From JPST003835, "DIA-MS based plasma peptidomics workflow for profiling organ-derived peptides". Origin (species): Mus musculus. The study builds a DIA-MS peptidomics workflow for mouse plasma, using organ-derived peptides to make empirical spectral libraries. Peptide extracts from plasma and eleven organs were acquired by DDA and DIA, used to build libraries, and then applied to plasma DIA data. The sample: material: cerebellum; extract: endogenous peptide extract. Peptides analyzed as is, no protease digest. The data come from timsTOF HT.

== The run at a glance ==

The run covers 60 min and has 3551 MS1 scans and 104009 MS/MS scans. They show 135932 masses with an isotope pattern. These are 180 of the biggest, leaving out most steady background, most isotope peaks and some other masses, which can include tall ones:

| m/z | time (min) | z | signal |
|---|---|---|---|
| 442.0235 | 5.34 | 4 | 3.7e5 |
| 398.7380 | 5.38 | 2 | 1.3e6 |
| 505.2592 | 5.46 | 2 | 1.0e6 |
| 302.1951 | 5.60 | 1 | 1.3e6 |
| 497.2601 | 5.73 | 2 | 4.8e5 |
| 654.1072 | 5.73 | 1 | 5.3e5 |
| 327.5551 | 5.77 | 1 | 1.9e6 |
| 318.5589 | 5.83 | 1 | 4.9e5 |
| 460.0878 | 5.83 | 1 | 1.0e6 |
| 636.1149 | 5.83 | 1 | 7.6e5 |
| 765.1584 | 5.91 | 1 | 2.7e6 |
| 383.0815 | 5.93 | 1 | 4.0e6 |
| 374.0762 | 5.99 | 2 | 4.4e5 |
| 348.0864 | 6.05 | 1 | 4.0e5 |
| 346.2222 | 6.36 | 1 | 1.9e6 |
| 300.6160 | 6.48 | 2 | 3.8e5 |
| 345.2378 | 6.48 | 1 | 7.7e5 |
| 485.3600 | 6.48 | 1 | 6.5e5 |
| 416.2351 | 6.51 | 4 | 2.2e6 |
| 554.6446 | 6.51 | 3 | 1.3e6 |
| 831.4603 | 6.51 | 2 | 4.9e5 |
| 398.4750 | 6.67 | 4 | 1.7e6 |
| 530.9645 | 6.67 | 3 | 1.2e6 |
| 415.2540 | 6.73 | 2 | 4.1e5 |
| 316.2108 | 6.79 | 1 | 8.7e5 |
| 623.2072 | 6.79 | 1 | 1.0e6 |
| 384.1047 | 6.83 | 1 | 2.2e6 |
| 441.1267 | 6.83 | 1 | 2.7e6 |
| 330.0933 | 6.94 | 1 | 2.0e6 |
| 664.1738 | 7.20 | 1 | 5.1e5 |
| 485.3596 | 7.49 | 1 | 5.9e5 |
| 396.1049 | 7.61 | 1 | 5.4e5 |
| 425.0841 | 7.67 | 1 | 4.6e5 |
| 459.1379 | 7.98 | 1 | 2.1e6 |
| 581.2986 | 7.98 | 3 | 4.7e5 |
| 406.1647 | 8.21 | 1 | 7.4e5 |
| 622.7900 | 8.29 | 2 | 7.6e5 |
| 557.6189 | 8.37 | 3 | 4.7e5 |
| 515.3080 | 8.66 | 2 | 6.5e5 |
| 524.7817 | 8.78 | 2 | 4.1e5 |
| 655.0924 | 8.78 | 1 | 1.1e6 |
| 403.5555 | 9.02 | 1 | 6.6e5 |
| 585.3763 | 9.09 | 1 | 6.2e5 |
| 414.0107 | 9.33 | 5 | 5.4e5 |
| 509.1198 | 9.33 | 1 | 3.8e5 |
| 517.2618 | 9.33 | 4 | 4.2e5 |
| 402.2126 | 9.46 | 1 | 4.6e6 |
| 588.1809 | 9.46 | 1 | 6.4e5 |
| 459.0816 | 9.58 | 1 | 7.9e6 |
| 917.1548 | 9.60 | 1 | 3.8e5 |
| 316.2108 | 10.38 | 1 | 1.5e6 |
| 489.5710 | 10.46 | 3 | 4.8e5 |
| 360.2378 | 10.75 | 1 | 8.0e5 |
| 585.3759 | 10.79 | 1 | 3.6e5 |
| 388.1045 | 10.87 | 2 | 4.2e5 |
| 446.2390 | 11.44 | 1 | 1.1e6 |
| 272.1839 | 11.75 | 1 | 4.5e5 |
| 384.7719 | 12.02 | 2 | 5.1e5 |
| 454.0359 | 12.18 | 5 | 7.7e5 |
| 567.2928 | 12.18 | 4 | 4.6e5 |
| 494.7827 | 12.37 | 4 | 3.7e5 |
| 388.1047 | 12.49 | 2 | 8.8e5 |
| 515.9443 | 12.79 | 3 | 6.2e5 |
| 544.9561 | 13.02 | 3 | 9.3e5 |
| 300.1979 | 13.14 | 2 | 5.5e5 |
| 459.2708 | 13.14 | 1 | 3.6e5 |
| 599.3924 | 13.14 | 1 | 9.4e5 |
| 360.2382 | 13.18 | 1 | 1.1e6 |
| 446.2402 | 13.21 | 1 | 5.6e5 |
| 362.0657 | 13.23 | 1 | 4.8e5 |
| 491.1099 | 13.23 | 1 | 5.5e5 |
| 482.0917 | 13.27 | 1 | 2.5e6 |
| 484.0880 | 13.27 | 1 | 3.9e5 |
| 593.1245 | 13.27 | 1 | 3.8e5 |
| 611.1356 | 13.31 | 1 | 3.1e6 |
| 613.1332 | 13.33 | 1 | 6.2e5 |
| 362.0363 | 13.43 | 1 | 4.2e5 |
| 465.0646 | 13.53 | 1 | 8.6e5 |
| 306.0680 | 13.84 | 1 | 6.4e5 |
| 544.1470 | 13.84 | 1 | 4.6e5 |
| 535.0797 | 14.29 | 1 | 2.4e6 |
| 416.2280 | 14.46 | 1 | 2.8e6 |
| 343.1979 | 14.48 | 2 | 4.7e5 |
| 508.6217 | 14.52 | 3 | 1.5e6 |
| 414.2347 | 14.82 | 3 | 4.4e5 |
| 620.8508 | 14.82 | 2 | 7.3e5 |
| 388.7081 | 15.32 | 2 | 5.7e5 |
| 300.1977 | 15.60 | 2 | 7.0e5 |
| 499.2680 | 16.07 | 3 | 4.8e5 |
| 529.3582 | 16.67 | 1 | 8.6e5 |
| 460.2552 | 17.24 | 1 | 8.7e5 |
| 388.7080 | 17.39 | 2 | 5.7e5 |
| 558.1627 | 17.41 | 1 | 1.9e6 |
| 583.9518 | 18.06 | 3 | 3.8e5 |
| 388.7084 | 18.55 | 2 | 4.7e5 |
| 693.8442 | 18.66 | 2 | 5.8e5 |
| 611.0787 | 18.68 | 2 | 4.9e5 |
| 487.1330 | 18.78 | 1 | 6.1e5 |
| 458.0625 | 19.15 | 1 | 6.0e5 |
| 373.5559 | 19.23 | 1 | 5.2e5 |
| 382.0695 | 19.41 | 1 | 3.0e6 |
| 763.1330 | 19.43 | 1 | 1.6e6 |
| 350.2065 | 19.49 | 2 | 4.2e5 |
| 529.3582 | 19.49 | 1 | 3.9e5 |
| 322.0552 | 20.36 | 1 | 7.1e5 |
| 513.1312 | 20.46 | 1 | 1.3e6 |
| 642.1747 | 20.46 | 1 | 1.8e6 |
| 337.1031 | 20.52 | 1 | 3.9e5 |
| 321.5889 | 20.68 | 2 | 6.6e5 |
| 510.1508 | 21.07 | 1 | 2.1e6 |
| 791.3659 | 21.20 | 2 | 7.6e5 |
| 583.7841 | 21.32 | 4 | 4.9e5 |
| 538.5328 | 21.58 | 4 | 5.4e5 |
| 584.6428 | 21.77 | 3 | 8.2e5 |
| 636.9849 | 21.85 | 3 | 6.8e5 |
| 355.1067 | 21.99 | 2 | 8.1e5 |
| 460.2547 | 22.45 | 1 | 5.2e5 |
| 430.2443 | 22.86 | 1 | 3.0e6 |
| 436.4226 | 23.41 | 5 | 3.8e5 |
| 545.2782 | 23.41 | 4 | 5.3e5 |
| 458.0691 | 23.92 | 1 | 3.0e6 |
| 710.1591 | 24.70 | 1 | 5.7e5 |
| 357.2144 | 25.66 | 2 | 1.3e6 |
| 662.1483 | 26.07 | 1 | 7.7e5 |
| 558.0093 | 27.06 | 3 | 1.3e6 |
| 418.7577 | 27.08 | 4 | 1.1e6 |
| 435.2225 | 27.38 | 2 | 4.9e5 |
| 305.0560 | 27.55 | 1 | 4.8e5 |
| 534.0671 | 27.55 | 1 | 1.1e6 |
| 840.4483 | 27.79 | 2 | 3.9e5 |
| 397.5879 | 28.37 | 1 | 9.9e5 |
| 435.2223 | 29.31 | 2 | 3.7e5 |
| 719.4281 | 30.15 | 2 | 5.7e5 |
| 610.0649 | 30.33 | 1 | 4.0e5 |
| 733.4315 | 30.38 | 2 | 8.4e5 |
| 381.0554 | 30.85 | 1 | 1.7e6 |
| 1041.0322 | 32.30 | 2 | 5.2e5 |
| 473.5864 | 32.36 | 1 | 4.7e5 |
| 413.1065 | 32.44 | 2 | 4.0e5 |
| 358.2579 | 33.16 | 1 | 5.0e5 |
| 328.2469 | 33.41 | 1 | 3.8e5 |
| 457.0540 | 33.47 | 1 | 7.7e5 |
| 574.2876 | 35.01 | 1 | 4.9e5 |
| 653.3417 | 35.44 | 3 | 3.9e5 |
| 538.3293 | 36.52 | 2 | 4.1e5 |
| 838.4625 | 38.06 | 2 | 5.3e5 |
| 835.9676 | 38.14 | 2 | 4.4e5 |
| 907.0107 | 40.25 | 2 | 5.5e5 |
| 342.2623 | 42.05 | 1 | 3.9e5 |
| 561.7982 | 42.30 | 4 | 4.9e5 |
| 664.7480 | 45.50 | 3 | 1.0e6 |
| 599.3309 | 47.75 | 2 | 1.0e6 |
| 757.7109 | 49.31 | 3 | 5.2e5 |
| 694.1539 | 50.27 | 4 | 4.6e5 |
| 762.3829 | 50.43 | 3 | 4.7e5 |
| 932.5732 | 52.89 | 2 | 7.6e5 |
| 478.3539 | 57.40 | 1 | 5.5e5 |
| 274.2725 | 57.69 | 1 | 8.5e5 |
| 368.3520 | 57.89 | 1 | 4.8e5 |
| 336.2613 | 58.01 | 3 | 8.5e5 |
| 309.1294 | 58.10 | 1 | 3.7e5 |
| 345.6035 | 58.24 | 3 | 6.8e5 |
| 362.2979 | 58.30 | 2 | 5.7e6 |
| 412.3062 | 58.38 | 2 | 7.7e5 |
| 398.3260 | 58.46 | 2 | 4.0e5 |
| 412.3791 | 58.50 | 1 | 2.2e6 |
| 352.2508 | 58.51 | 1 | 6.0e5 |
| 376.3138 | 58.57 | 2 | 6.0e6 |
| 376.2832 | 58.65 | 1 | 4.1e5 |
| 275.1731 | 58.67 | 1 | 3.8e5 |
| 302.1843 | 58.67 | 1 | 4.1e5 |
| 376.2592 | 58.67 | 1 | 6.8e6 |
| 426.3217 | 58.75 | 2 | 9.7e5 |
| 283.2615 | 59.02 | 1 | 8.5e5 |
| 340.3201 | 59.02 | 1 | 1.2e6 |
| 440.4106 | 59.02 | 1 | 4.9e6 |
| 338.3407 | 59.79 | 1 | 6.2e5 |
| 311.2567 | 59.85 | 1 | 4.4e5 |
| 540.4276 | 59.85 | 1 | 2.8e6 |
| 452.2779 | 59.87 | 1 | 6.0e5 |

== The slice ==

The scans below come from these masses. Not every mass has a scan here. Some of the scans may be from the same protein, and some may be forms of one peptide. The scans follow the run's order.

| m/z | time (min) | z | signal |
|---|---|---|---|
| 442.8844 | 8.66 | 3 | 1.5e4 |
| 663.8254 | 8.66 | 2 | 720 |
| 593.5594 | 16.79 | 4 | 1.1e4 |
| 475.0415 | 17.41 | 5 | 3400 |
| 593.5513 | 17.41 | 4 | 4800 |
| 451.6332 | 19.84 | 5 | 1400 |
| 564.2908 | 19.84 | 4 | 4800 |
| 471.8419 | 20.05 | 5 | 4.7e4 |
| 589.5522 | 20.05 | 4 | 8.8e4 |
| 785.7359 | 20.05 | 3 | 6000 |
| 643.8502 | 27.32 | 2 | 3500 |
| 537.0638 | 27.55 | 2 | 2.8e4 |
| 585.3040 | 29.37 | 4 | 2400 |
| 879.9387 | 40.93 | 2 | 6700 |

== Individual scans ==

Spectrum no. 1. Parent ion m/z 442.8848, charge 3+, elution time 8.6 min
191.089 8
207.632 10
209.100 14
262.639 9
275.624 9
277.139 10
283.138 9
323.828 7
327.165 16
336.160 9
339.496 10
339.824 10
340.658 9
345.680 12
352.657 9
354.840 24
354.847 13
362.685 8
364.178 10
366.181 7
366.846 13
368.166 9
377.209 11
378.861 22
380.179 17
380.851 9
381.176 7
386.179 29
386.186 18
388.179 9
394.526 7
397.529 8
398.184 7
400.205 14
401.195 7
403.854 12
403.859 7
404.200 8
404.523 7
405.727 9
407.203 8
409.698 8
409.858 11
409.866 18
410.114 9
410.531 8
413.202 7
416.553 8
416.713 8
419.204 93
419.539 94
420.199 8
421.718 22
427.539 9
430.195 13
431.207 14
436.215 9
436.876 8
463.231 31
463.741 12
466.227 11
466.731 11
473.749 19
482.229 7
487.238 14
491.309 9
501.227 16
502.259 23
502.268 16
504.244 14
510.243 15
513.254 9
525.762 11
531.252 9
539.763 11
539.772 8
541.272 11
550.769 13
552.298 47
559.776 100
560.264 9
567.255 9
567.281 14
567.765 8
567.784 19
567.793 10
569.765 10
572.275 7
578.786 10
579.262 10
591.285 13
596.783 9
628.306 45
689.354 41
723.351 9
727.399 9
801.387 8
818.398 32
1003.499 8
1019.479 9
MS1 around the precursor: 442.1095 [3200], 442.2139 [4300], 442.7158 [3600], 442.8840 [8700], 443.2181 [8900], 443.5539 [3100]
Call: AHDGKEHRFMV - near certain, 99%
Source protein: WD repeat-containing protein 7 (Wdr7, Q920I9)
Peak assignments: 559.776 = y_9^2; 419.539 = y_10^3 isotope; 419.204 = y_10^3; 552.298 = y_4; 628.306 = y_10^2; 689.354 = y_5; 818.398 = y_6; 502.259 = y_8^2; 473.749 = y_7^2; 209.100 = b_2; 550.769 = y_9-H2O^2; 430.195 = int(DGKE); 539.763 = b_9^2; 466.731 = b_8^2 isotope; 466.227 = b_8^2; 531.252 = b_9-NH3^2; 388.179 = b_7^2; 1003.499 = y_8; 409.698 = y_6^2; 801.387 = y_6-NH3; 436.876 = precursor-H2O^3; 401.195 = y_6-NH3^2; 572.275 = int(HRFM)

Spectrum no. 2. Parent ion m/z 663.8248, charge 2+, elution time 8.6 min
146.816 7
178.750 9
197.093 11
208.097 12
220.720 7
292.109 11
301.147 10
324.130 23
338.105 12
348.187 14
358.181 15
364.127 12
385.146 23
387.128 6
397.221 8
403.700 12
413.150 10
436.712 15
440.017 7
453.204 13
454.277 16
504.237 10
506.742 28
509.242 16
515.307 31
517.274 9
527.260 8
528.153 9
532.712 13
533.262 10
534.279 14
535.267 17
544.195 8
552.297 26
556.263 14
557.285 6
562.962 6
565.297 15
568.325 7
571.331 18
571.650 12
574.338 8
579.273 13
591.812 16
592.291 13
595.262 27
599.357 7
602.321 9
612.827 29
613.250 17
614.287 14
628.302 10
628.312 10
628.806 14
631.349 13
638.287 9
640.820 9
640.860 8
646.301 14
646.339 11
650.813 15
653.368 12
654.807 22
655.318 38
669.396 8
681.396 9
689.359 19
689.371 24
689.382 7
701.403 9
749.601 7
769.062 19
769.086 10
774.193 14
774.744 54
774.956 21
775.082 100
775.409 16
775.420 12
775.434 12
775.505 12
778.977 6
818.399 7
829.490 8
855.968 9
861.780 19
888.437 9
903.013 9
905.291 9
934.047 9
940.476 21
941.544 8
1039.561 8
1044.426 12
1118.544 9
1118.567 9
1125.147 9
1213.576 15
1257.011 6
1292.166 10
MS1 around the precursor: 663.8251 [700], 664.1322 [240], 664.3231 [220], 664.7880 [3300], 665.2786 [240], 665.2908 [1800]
The same neutral mass as scan 1, in a different charge state and at about the same time. Shared peaks include scan 1's y_4, y_5, y_6 and y_10^2.
Call: AHDGKEHRFMV - very likely, 90%
Source protein: WD repeat-containing protein 7 (Wdr7, Q920I9)
Peak assignments: 655.318 = precursor-NH3^2; 552.297 = y_4; 324.130 = b_3; 689.359 = y_5; 535.267 = y_4-NH3; 509.242 = b_5; 628.806 = y_10^2 isotope; 628.302 = y_10^2; 1118.544 = y_9; 638.287 = b_6; 818.399 = y_6

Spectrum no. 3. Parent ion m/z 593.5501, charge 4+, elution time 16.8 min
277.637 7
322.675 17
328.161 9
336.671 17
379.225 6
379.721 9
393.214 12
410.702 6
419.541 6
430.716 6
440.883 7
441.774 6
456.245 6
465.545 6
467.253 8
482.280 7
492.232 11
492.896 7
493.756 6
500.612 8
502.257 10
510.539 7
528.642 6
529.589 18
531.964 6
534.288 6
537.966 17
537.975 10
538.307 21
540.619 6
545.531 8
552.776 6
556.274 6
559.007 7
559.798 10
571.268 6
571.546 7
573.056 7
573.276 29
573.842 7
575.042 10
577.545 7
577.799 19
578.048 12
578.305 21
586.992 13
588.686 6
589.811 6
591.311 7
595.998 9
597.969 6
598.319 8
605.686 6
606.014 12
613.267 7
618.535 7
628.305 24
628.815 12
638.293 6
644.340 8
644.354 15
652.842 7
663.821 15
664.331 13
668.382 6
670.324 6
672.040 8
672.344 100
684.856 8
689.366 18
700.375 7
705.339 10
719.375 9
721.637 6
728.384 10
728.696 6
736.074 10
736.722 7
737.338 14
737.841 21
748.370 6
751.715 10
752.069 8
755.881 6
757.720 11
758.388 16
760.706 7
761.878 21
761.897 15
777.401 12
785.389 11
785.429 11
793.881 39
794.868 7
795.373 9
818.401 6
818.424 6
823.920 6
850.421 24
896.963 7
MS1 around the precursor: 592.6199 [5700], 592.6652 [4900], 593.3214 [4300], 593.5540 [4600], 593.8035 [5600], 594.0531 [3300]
Relative to scan 2, the neutral mass is about 1044.54 Da heavier. The peaks in common include scan 2's y_5, y_6 and y_10^2.
Call: TSNRNVILM[Oxidation]AHDGKEHRFMV - near certain, 99%
Source protein: WD repeat-containing protein 7 (Wdr7, Q920I9)
Peak assignments: 672.344 = b_6; 793.881 = y_13^2; 573.276 = b_5; 628.305 = y_10^2; 850.421 = y_14^2; 737.841 = y_12^2 isotope; 761.878 = y_13-CH4SO^2; 689.366 = y_5; 529.589 = y_13^3; 336.671 = b_6^2; 663.821 = y_11^2; 737.338 = y_12^2; 777.401 = b_14^2; 393.214 = b_7^2; 785.429 = b_7; 502.257 = y_8^2; 705.339 = y_12-CH4SO^2; 728.384 = y_18^3; 328.161 = b_6-NH3^2; 818.401 = y_6; 493.756 = y_8-NH3^2; 818.424 = y_14-CH4SO^2; 534.288 = y_4-H2O

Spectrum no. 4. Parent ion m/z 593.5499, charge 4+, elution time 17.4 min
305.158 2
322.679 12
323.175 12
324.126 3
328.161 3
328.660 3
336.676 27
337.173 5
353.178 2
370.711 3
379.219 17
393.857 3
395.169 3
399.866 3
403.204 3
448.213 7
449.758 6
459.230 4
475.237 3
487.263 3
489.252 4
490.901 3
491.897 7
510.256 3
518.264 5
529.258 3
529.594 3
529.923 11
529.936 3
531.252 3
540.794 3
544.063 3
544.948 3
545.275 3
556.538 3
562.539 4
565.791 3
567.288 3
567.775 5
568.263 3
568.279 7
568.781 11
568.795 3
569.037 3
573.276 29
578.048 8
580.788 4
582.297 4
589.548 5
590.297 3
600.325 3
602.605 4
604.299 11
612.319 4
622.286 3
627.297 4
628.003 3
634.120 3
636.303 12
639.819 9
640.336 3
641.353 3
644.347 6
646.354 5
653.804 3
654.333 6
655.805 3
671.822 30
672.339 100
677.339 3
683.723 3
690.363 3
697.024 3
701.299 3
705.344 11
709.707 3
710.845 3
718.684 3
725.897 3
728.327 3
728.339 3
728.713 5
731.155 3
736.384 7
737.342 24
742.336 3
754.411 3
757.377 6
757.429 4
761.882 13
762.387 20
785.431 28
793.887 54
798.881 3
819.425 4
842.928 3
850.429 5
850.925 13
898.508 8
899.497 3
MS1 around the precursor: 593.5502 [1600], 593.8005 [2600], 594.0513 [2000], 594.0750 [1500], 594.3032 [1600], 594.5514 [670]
Same precursor as scan 3. A modification may sit on another residue here, which would move the fragments between the two sites. Recurring here: that scan's b_5, b_6, b_6^2, b_7, y_12^2, y_13^2, y_13^3 and y_14^2.
Call: TSNRNVILMAHDGKEHRFM[Oxidation]V - near certain, 98%
Source protein: WD repeat-containing protein 7 (Wdr7, Q920I9)
Peak assignments: 672.339 = b_6; 793.887 = y_13^2; 671.822 = y_11^2; 573.276 = b_5; 785.431 = b_7; 336.676 = b_6^2; 737.342 = y_12^2; 762.387 = y_13-CH4SO^2 isotope; 761.882 = y_13-CH4SO^2; 636.303 = y_10^2; 705.344 = y_5; 604.299 = y_10-CH4SO^2; 639.819 = y_11-CH4SO^2; 898.508 = b_8; 448.213 = y_11^3; 568.279 = y_9^2 isotope; 491.897 = y_12^3; 449.758 = b_8^2; 757.377 = y_19^3; 644.347 = a_6; 654.333 = b_6-H2O; 567.775 = y_9^2; 850.429 = y_14^2; 627.297 = y_10-H2O^2; 459.230 = b_4; 757.429 = a_7; 567.288 = y_14^3; 510.256 = y_8^2; 529.594 = y_13^3; 328.161 = b_6-NH3^2; 728.339 = y_12-H2O^2; 690.363 = y_17^3; 641.353 = y_5-CH4SO; 353.178 = y_5^2

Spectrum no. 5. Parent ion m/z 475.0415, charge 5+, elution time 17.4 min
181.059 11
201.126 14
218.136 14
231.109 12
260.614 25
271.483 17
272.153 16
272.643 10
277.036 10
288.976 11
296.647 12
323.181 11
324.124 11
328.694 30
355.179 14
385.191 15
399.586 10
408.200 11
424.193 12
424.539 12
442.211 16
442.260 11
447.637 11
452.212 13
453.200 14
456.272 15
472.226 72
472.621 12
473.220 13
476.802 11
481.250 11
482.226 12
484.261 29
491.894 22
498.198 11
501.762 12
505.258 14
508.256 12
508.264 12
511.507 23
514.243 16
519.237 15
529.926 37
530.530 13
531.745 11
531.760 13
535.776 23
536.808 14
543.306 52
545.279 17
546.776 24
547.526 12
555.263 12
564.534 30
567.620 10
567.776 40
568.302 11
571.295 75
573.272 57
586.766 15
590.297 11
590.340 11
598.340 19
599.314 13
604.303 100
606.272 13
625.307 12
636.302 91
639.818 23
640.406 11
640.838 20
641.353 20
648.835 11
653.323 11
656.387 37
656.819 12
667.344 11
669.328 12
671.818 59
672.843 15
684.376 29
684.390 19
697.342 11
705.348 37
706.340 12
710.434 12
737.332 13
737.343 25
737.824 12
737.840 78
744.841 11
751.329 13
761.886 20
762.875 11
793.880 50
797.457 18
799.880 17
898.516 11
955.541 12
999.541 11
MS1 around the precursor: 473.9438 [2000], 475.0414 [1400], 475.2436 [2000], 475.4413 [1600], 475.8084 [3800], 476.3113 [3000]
Same neutral mass as scan 3, at another charge. A modification may sit on another residue here, which would move the fragments between the two sites. Recurring here: that scan's b_5, y_12^2 and y_13^2.
Call: TSNRNVILMAHDGKEHRFM[Oxidation]V - very likely, 90%
Source protein: WD repeat-containing protein 7 (Wdr7, Q920I9)
Peak assignments: 604.303 = y_10-CH4SO^2; 636.302 = y_10^2; 472.226 = int(SNRN); 671.818 = y_11^2; 573.272 = b_5; 793.880 = y_13^2; 567.776 = y_9^2; 705.348 = y_5; 484.261 = int(NRNV); 737.343 = y_12^2; 639.818 = y_11-CH4SO^2; 535.776 = y_9-CH4SO^2; 491.894 = y_12^3; 761.886 = y_13-CH4SO^2; 641.353 = y_5-CH4SO; 545.279 = a_5; 442.211 = b_4-NH3; 424.539 = y_10^3; 555.263 = b_5-H2O; 568.302 = y_4; 898.516 = b_8

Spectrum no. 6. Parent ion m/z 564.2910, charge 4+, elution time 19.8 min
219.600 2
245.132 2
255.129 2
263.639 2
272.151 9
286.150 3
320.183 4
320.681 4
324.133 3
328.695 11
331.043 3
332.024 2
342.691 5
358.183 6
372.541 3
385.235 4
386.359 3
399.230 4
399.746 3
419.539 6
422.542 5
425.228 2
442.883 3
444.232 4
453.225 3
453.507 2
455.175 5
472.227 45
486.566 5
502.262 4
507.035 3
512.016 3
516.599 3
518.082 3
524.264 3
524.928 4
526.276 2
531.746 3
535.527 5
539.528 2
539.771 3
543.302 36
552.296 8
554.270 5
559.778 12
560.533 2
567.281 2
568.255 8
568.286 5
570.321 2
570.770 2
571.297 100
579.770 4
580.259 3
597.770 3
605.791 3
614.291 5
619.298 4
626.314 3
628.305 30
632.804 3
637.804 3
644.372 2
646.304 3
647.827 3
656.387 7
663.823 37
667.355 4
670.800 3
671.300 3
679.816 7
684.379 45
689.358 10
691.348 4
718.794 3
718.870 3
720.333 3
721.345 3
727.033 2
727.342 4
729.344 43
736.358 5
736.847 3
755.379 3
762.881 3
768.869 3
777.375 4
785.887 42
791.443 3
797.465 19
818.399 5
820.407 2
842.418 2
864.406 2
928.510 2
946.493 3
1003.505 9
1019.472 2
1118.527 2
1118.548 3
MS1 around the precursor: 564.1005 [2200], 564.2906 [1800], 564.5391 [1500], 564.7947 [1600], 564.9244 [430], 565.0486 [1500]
Compared with scan 2, the neutral mass is about 927.50 Da heavier. Shared peaks include that scan's y_4, y_5, y_6, y_9 and y_10^2.
Call: SNRNVILMAHDGKEHRFMV - near certain, 99%
Source protein: WD repeat-containing protein 7 (Wdr7, Q920I9)
Peak assignments: 571.297 = b_5; 684.379 = b_6; 472.227 = b_4; 729.344 = y_12^2; 785.887 = y_13^2; 663.823 = y_11^2; 543.302 = a_5; 628.305 = y_10^2; 797.465 = b_7; 559.778 = y_9^2; 689.358 = y_5; 1003.505 = y_8; 552.296 = y_4; 656.387 = a_6; 358.183 = b_3; 342.691 = b_6^2; 568.286 = b_15^3; 554.270 = b_5-NH3; 818.399 = y_6; 486.566 = y_12^3; 455.175 = int(MAHD); 777.375 = y_13-NH3^2; 444.232 = a_4; 619.298 = y_10-H2O^2; 502.262 = y_8^2; 667.355 = b_6-NH3; 399.230 = b_7^2; 286.150 = b_5^2; 442.883 = y_11^3; 324.133 = int(AHD); 1118.548 = y_9; 524.264 = y_13^3; 946.493 = y_7; 626.314 = b_11^2; 720.333 = y_12-H2O^2; 718.870 = b_13^2; 453.225 = int(LMAH); 245.132 = int(LM); 928.510 = b_8; 842.418 = y_14^2

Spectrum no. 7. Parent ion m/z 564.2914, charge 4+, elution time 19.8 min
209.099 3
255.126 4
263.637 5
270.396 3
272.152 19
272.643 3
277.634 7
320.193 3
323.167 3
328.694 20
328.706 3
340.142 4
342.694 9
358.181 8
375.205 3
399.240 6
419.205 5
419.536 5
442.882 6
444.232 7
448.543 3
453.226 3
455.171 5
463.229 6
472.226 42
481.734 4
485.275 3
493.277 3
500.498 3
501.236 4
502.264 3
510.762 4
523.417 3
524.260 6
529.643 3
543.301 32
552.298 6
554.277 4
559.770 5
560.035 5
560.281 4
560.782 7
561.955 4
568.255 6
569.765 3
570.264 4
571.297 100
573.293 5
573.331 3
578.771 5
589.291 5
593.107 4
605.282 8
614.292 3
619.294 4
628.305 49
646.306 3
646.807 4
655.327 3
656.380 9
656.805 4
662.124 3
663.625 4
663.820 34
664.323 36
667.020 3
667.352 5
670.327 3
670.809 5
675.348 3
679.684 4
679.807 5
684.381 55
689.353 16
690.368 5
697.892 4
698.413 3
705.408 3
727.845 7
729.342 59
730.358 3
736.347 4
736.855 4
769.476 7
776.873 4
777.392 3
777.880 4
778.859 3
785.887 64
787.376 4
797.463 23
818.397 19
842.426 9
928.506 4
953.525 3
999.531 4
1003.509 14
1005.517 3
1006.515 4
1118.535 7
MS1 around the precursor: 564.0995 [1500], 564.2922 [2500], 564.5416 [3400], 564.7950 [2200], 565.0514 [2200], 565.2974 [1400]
Same precursor as scan 6 and at about the same time. Shared peaks include scan 6's y_9^2, y_10^2, y_11^2, y_11^3, y_12^2, y_13^2, y_13^3 and y_14^2.
Call: SNRNVILMAHDGKEHRFMV - near certain, 99%
Source protein: WD repeat-containing protein 7 (Wdr7, Q920I9)
Peak assignments: 571.297 = b_5; 785.887 = y_13^2; 729.342 = y_12^2; 684.381 = b_6; 628.305 = y_10^2; 472.226 = b_4; 664.323 = y_11^2 isotope; 663.820 = y_11^2; 543.301 = a_5; 797.463 = b_7; 818.397 = y_6; 689.353 = y_5; 1003.509 = y_8; 656.380 = a_6; 342.694 = b_6^2; 842.426 = y_14^2; 358.181 = b_3; 277.634 = b_5-NH3^2; 1118.535 = y_9; 444.232 = a_4; 552.298 = y_4; 442.882 = y_11^3; 399.240 = b_7^2; 524.260 = y_13^3; 455.171 = int(MAHD); 559.770 = y_9^2; 419.536 = y_10^3 isotope; 560.035 = precursor-NH3^4; 667.352 = b_6-NH3; 419.205 = y_10^3; 928.506 = b_8; 560.281 = b_10-NH3^2; 619.294 = y_10-H2O^2; 340.142 = int(MAH); 561.955 = y_14^3; 999.531 = b_9; 646.807 = b_12-NH3^2 isotope; 554.277 = b_5-NH3; 776.873 = y_13-H2O^2; 646.306 = b_12-NH3^2; 502.264 = y_8^2; 453.226 = int(LMAH)

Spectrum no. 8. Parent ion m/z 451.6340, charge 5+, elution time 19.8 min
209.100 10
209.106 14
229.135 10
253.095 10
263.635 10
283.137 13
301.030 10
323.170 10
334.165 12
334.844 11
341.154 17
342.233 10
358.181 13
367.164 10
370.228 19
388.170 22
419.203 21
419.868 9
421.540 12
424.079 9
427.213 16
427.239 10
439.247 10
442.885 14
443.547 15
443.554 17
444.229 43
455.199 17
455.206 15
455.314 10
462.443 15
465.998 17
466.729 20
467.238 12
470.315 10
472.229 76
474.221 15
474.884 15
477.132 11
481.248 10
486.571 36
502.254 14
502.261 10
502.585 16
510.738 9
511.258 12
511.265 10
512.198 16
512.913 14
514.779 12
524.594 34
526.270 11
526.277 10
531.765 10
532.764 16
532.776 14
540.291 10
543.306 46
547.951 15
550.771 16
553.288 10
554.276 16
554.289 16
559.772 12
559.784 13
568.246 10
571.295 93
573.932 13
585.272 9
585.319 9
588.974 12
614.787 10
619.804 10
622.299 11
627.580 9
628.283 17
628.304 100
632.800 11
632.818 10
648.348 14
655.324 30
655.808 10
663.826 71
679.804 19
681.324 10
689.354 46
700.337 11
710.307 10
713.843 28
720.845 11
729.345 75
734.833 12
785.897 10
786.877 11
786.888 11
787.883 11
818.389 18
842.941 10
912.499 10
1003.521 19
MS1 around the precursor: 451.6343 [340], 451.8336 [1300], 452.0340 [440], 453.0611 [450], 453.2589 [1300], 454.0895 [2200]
The same neutral mass as scan 6, at another charge and at about the same time. The peaks in common include that scan's y_8^2, y_9^2, y_10^2, y_11^2, y_11^3, y_12^2, y_12^3 and y_13^2.
Call: SNRNVILMAHDGKEHRFMV - near certain, 99%
Source protein: WD repeat-containing protein 7 (Wdr7, Q920I9)
Peak assignments: 628.304 = y_10^2; 571.295 = b_5; 472.229 = b_4; 729.345 = y_12^2; 663.826 = y_11^2; 689.354 = y_5; 444.229 = a_4; 486.571 = y_12^3; 419.203 = y_10^3; 1003.521 = y_8; 818.389 = y_6; 341.154 = b_3-NH3; 455.199 = b_4-NH3; 550.771 = y_9-H2O^2; 554.276 = b_5-NH3; 442.885 = y_11^3; 358.181 = b_3; 559.772 = y_9^2; 553.288 = b_5-H2O; 502.261 = y_8^2; 785.897 = y_13^2

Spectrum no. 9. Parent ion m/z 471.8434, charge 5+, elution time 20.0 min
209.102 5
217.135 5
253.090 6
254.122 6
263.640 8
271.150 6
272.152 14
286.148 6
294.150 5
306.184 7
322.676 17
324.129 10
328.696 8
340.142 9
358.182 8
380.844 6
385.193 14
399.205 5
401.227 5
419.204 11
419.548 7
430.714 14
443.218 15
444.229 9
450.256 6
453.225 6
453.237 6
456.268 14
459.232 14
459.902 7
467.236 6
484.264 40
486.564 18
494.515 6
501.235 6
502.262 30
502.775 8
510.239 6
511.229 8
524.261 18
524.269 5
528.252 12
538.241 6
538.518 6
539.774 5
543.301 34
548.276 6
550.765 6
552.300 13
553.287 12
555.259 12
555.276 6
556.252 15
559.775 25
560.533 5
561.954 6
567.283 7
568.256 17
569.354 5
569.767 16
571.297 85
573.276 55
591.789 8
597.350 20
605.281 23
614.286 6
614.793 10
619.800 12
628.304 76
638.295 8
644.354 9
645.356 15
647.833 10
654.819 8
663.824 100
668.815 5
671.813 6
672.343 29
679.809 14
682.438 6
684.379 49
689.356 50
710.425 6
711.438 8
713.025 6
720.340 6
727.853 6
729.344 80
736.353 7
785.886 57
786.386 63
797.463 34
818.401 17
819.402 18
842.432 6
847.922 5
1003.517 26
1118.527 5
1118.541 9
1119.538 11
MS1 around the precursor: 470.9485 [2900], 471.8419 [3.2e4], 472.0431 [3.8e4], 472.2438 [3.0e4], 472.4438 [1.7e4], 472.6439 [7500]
Relative to scan 4, the neutral mass is about 15.99 Da lighter. The peaks in common include scan 4's b_4, b_5 and b_6. Shifted by that mass, divided by the ion's charge: scan 4's y_5 to 689.356, y_8^2 to 502.262, y_9^2 to 559.775, y_10^2 to 628.304, y_11^2 to 663.824.
Call: TSNRNVILMAHDGKEHRFMV - near certain, 99%
Source protein: WD repeat-containing protein 7 (Wdr7, Q920I9)
Peak assignments: 663.824 = y_11^2; 729.344 = y_12^2; 628.304 = y_10^2; 786.386 = y_13^2 isotope; 785.886 = y_13^2; 573.276 = b_5; 689.356 = y_5; 484.264 = int(NRNV); 502.262 = y_8^2; 672.343 = b_6; 1003.517 = y_8; 559.775 = y_9^2; 486.564 = y_12^3; 524.261 = y_13^3; 819.402 = y_6 isotope; 818.401 = y_6; 556.252 = b_5-NH3; 459.232 = b_4; 385.193 = int(NRN); 552.300 = y_4; 555.259 = b_5-H2O; 1119.538 = y_9 isotope; 419.204 = y_10^3; 324.129 = int(AHD); 1118.541 = y_9; 340.142 = int(MAH); 358.182 = int(SNR); 654.819 = y_11-H2O^2; 842.432 = y_14^2; 550.765 = y_9-H2O^2; 271.150 = int(NR); 720.340 = y_12-H2O^2; 561.954 = y_14^3; 209.102 = int(AH)

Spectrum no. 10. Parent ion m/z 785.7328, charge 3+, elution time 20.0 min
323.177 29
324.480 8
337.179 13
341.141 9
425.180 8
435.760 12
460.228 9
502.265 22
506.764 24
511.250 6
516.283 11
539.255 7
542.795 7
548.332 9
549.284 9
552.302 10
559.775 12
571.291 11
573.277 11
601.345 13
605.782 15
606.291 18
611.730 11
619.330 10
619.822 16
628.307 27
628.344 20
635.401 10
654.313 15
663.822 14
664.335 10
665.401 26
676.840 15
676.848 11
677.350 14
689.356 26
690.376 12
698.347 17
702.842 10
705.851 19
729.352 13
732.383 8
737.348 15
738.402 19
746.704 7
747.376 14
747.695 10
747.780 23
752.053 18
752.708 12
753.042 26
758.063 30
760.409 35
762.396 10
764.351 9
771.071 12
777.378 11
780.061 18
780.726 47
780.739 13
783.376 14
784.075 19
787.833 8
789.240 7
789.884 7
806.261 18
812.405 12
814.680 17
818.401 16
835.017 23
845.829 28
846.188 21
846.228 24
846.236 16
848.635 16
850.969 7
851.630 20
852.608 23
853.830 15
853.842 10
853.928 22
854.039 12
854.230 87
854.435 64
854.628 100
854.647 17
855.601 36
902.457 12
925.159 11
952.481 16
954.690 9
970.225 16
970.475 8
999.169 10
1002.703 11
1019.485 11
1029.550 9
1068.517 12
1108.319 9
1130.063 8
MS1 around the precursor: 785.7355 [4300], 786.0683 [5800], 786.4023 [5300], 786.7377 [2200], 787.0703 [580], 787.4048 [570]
Same neutral mass as scan 9, at another charge and at about the same time. The peaks in common include scan 9's y_4, y_5, y_6, y_8^2, y_9^2, y_10^2, y_11^2 and y_12^2.
Call: TSNRNVILMAHDGKEHRFMV - very likely, 90%
Source protein: WD repeat-containing protein 7 (Wdr7, Q920I9)
Peak assignments: 628.307 = y_10^2; 689.356 = y_5; 506.764 = b_9-NH3^2; 502.265 = y_8^2; 752.053 = y_19^3; 780.061 = precursor-NH3^3; 818.401 = y_6; 676.840 = b_12^2; 663.822 = y_11^2; 729.352 = y_12^2; 902.457 = b_16^2; 559.775 = y_9^2; 573.277 = b_5; 777.378 = y_13-NH3^2; 552.302 = y_4; 619.330 = b_11^2; 1029.550 = b_9

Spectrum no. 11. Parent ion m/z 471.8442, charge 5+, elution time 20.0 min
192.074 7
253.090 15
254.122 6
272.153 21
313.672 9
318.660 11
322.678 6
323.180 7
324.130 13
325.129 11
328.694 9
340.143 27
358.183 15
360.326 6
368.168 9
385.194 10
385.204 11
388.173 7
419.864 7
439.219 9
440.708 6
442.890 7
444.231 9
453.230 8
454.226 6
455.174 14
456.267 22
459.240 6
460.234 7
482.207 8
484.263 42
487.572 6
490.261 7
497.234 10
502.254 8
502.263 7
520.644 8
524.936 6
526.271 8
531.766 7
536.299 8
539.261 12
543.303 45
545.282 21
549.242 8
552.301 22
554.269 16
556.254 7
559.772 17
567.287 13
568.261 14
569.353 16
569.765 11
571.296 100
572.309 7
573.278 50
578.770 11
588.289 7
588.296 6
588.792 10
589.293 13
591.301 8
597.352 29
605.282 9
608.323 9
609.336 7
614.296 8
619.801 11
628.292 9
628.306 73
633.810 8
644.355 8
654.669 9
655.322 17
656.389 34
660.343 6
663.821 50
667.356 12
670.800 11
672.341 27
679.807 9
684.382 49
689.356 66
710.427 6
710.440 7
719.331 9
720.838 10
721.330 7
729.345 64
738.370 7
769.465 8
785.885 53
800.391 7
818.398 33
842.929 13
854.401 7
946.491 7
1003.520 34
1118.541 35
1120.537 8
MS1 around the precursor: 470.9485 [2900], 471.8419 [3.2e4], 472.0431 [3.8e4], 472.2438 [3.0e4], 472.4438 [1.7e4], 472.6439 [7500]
Same precursor as scan 9 and at about the same time. The peaks in common include that scan's y_8, y_8^2, y_9, y_9^2, y_10^2, y_11^2, y_12^2 and y_13^2.
Call: TSNRNVILMAHDGKEHRFMV - near certain, 99%
Source protein: WD repeat-containing protein 7 (Wdr7, Q920I9)
Peak assignments: 628.306 = y_10^2; 689.356 = y_5; 729.345 = y_12^2; 785.885 = y_13^2; 663.821 = y_11^2; 573.278 = b_5; 484.263 = int(NRNV); 1118.541 = y_9; 1003.520 = y_8; 818.398 = y_6; 340.143 = int(MAH); 672.341 = b_6; 552.301 = y_4; 545.282 = a_5; 559.772 = y_9^2; 655.322 = b_6-NH3; 358.183 = int(SNR); 455.174 = int(MAHD); 324.130 = int(AHD); 619.801 = y_10-NH3^2; 720.838 = y_12-NH3^2; 385.194 = int(NRN); 453.230 = int(LMAH); 556.254 = b_5-NH3; 442.890 = y_11^3; 946.491 = y_7; 800.391 = y_6-H2O; 502.263 = y_8^2

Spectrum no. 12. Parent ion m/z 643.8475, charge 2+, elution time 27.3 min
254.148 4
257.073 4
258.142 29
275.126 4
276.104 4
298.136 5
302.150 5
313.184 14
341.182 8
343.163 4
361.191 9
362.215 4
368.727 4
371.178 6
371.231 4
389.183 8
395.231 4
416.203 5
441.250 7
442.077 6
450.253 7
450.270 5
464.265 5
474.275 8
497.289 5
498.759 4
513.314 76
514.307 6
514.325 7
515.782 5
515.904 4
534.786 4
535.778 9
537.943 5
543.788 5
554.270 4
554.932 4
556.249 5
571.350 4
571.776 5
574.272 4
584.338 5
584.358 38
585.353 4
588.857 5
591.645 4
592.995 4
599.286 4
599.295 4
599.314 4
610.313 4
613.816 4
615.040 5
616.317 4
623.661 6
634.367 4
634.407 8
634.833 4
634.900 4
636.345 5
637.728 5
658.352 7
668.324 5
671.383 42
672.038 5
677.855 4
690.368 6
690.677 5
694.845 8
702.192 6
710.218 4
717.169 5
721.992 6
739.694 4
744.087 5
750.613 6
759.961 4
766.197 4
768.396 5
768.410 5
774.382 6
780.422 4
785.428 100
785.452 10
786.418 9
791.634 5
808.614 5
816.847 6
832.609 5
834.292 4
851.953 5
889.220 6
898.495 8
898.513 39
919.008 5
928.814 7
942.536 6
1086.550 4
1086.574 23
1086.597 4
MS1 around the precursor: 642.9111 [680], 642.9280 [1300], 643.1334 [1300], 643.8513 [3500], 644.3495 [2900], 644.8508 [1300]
Call: SIGMLNSAPQLR - near certain, 99%
Source protein: WD repeat-containing protein 7 (Wdr7, Q920I9)
Peak assignments: 785.428 = y_7; 513.314 = y_4; 671.383 = y_6; 898.513 = y_8; 584.358 = y_5; 258.142 = b_3; 1086.574 = y_10; 361.191 = a_4; 389.183 = b_4; 441.250 = y_8-NH3^2; 774.382 = b_8; 371.178 = b_4-H2O; 543.788 = y_10^2; 768.396 = y_7-NH3; 616.317 = b_6; 534.786 = y_10-H2O^2; 599.286 = b_6-NH3; 634.833 = precursor-H2O^2

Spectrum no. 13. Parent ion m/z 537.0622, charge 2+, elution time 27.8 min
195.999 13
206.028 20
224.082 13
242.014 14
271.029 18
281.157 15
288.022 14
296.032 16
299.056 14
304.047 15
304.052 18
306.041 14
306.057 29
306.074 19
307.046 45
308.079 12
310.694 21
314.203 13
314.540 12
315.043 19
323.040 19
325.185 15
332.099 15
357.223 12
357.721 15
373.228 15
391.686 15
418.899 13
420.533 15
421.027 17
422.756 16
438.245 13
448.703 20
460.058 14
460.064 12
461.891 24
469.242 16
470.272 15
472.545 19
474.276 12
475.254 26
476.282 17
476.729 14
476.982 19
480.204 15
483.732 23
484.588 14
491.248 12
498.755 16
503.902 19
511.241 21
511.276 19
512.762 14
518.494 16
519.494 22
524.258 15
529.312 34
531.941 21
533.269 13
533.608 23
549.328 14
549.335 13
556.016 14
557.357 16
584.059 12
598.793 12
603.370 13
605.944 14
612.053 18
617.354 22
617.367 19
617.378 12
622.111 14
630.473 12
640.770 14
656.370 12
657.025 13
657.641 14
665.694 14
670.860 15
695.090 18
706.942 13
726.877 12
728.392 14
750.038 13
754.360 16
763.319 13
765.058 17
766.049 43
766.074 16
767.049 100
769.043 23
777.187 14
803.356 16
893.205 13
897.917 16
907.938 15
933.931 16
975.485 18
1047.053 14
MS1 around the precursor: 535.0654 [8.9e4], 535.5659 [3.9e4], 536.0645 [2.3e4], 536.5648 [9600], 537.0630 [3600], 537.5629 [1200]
Call: not identified

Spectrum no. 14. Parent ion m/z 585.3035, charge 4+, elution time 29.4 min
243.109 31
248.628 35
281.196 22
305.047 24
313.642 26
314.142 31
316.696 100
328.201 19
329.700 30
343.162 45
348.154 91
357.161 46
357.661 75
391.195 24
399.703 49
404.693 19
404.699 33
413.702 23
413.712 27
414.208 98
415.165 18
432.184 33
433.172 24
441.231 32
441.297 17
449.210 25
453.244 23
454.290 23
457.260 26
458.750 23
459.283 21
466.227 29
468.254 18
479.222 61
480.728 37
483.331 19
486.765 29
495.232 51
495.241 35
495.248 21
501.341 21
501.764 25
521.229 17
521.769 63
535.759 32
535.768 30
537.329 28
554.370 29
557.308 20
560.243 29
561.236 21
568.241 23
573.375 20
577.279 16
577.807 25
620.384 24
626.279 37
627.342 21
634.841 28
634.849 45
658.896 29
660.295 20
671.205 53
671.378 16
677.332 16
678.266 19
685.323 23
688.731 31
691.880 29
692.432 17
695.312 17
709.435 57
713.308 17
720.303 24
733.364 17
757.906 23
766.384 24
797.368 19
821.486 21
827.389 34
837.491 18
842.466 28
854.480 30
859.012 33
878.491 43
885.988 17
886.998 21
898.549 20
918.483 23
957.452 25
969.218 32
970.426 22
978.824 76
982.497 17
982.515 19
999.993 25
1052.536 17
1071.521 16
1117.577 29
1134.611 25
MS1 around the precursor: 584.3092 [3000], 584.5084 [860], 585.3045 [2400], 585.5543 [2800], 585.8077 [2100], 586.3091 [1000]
Call: SRGGHMSLMLPGYNQAAGKLLH - very likely, 90%
Source protein: WD repeat-containing protein 7 (Wdr7, Q920I9)
Peak assignments: 348.154 = b_7-H2O^2; 479.222 = b_9^2; 709.435 = y_7; 357.161 = b_7^2; 626.279 = b_6; 495.241 = b_5; 404.699 = b_8-H2O^2; 432.184 = int(PGYN); 535.768 = b_10^2; 1117.577 = y_21-NH3^2; 560.243 = int(PGYNQ); 634.841 = y_12^2; 313.642 = b_6^2; 957.452 = b_9; 577.807 = y_11-NH3^2; 413.702 = b_8^2; 685.323 = b_13-H2O^2; 837.491 = y_8; 695.312 = b_7-H2O; 713.308 = b_7; 982.497 = y_18-NH3^2

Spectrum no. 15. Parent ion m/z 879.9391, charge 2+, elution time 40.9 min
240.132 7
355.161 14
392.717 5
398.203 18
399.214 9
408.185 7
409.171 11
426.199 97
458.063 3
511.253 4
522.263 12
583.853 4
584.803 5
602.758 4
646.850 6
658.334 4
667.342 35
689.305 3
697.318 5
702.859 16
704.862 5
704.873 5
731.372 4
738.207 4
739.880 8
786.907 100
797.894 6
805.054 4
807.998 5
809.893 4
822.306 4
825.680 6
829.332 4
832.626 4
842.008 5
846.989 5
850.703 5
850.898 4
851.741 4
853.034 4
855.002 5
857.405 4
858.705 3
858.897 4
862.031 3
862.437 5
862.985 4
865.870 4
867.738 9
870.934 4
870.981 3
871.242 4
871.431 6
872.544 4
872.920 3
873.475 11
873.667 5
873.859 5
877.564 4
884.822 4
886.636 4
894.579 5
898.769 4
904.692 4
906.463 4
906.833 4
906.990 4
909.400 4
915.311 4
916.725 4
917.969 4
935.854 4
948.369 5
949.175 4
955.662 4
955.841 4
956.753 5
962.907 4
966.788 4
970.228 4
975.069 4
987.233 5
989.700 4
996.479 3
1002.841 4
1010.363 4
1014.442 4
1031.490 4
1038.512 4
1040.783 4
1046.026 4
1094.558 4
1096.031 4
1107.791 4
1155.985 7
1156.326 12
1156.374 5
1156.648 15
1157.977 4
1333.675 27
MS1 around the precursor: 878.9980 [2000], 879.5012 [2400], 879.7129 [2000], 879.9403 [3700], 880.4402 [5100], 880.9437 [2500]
Call: GEPAAPSSGVDRLLQDF - near certain, 99%
Source protein: Low-density lipoprotein receptor-related protein 11 (Lrp11, Q8CB67)
Peak assignments: 786.907 = y_15^2; 426.199 = b_5; 667.342 = y_12^2; 1333.675 = y_12; 398.203 = a_5; 702.859 = y_13^2; 355.161 = b_4; 409.171 = y_3; 739.880 = b_15^2; 408.185 = b_5-H2O; 871.431 = precursor-NH3^2; 697.318 = b_8; 906.463 = y_7; 658.334 = y_12-H2O^2; 870.934 = precursor-H2O^2; 731.372 = b_15-NH3^2; 511.253 = int(PAAPSS)

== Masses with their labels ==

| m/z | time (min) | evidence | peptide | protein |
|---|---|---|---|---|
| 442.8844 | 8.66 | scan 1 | AHDGKEHRFMV | Wdr7 |
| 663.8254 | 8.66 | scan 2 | AHDGKEHRFMV | Wdr7 |
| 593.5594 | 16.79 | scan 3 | TSNRNVILM[Oxidation]AHDGKEHRFMV | Wdr7 |
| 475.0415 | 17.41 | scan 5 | TSNRNVILMAHDGKEHRFM[Oxidation]V | Wdr7 |
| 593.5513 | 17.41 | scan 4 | TSNRNVILMAHDGKEHRFM[Oxidation]V | Wdr7 |
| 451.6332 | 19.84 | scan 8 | SNRNVILMAHDGKEHRFMV | Wdr7 |
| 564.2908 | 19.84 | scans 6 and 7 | SNRNVILMAHDGKEHRFMV | Wdr7 |
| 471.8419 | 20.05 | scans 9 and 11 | TSNRNVILMAHDGKEHRFMV | Wdr7 |
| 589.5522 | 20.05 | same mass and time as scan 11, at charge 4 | TSNRNVILMAHDGKEHRFMV | Wdr7 |
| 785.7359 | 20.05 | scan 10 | TSNRNVILMAHDGKEHRFMV | Wdr7 |
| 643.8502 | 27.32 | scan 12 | SIGMLNSAPQLR | Wdr7 |
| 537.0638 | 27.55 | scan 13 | unknown | - |
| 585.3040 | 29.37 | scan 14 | SRGGHMSLMLPGYNQAAGKLLH | Wdr7 |
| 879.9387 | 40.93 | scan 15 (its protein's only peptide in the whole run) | GEPAAPSSGVDRLLQDF | Lrp11 (rests on one peptide) |

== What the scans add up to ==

- Scans 1, 2, 3, 4, 5, 6, 7, 8, 9, 10, 11, 12 and 14: 5 peptides of WD repeat-containing protein 7 (Wdr7, Q920I9). These scans cover residues 839-860, 1430-1441 and 1470-1489 of its 1489 residues.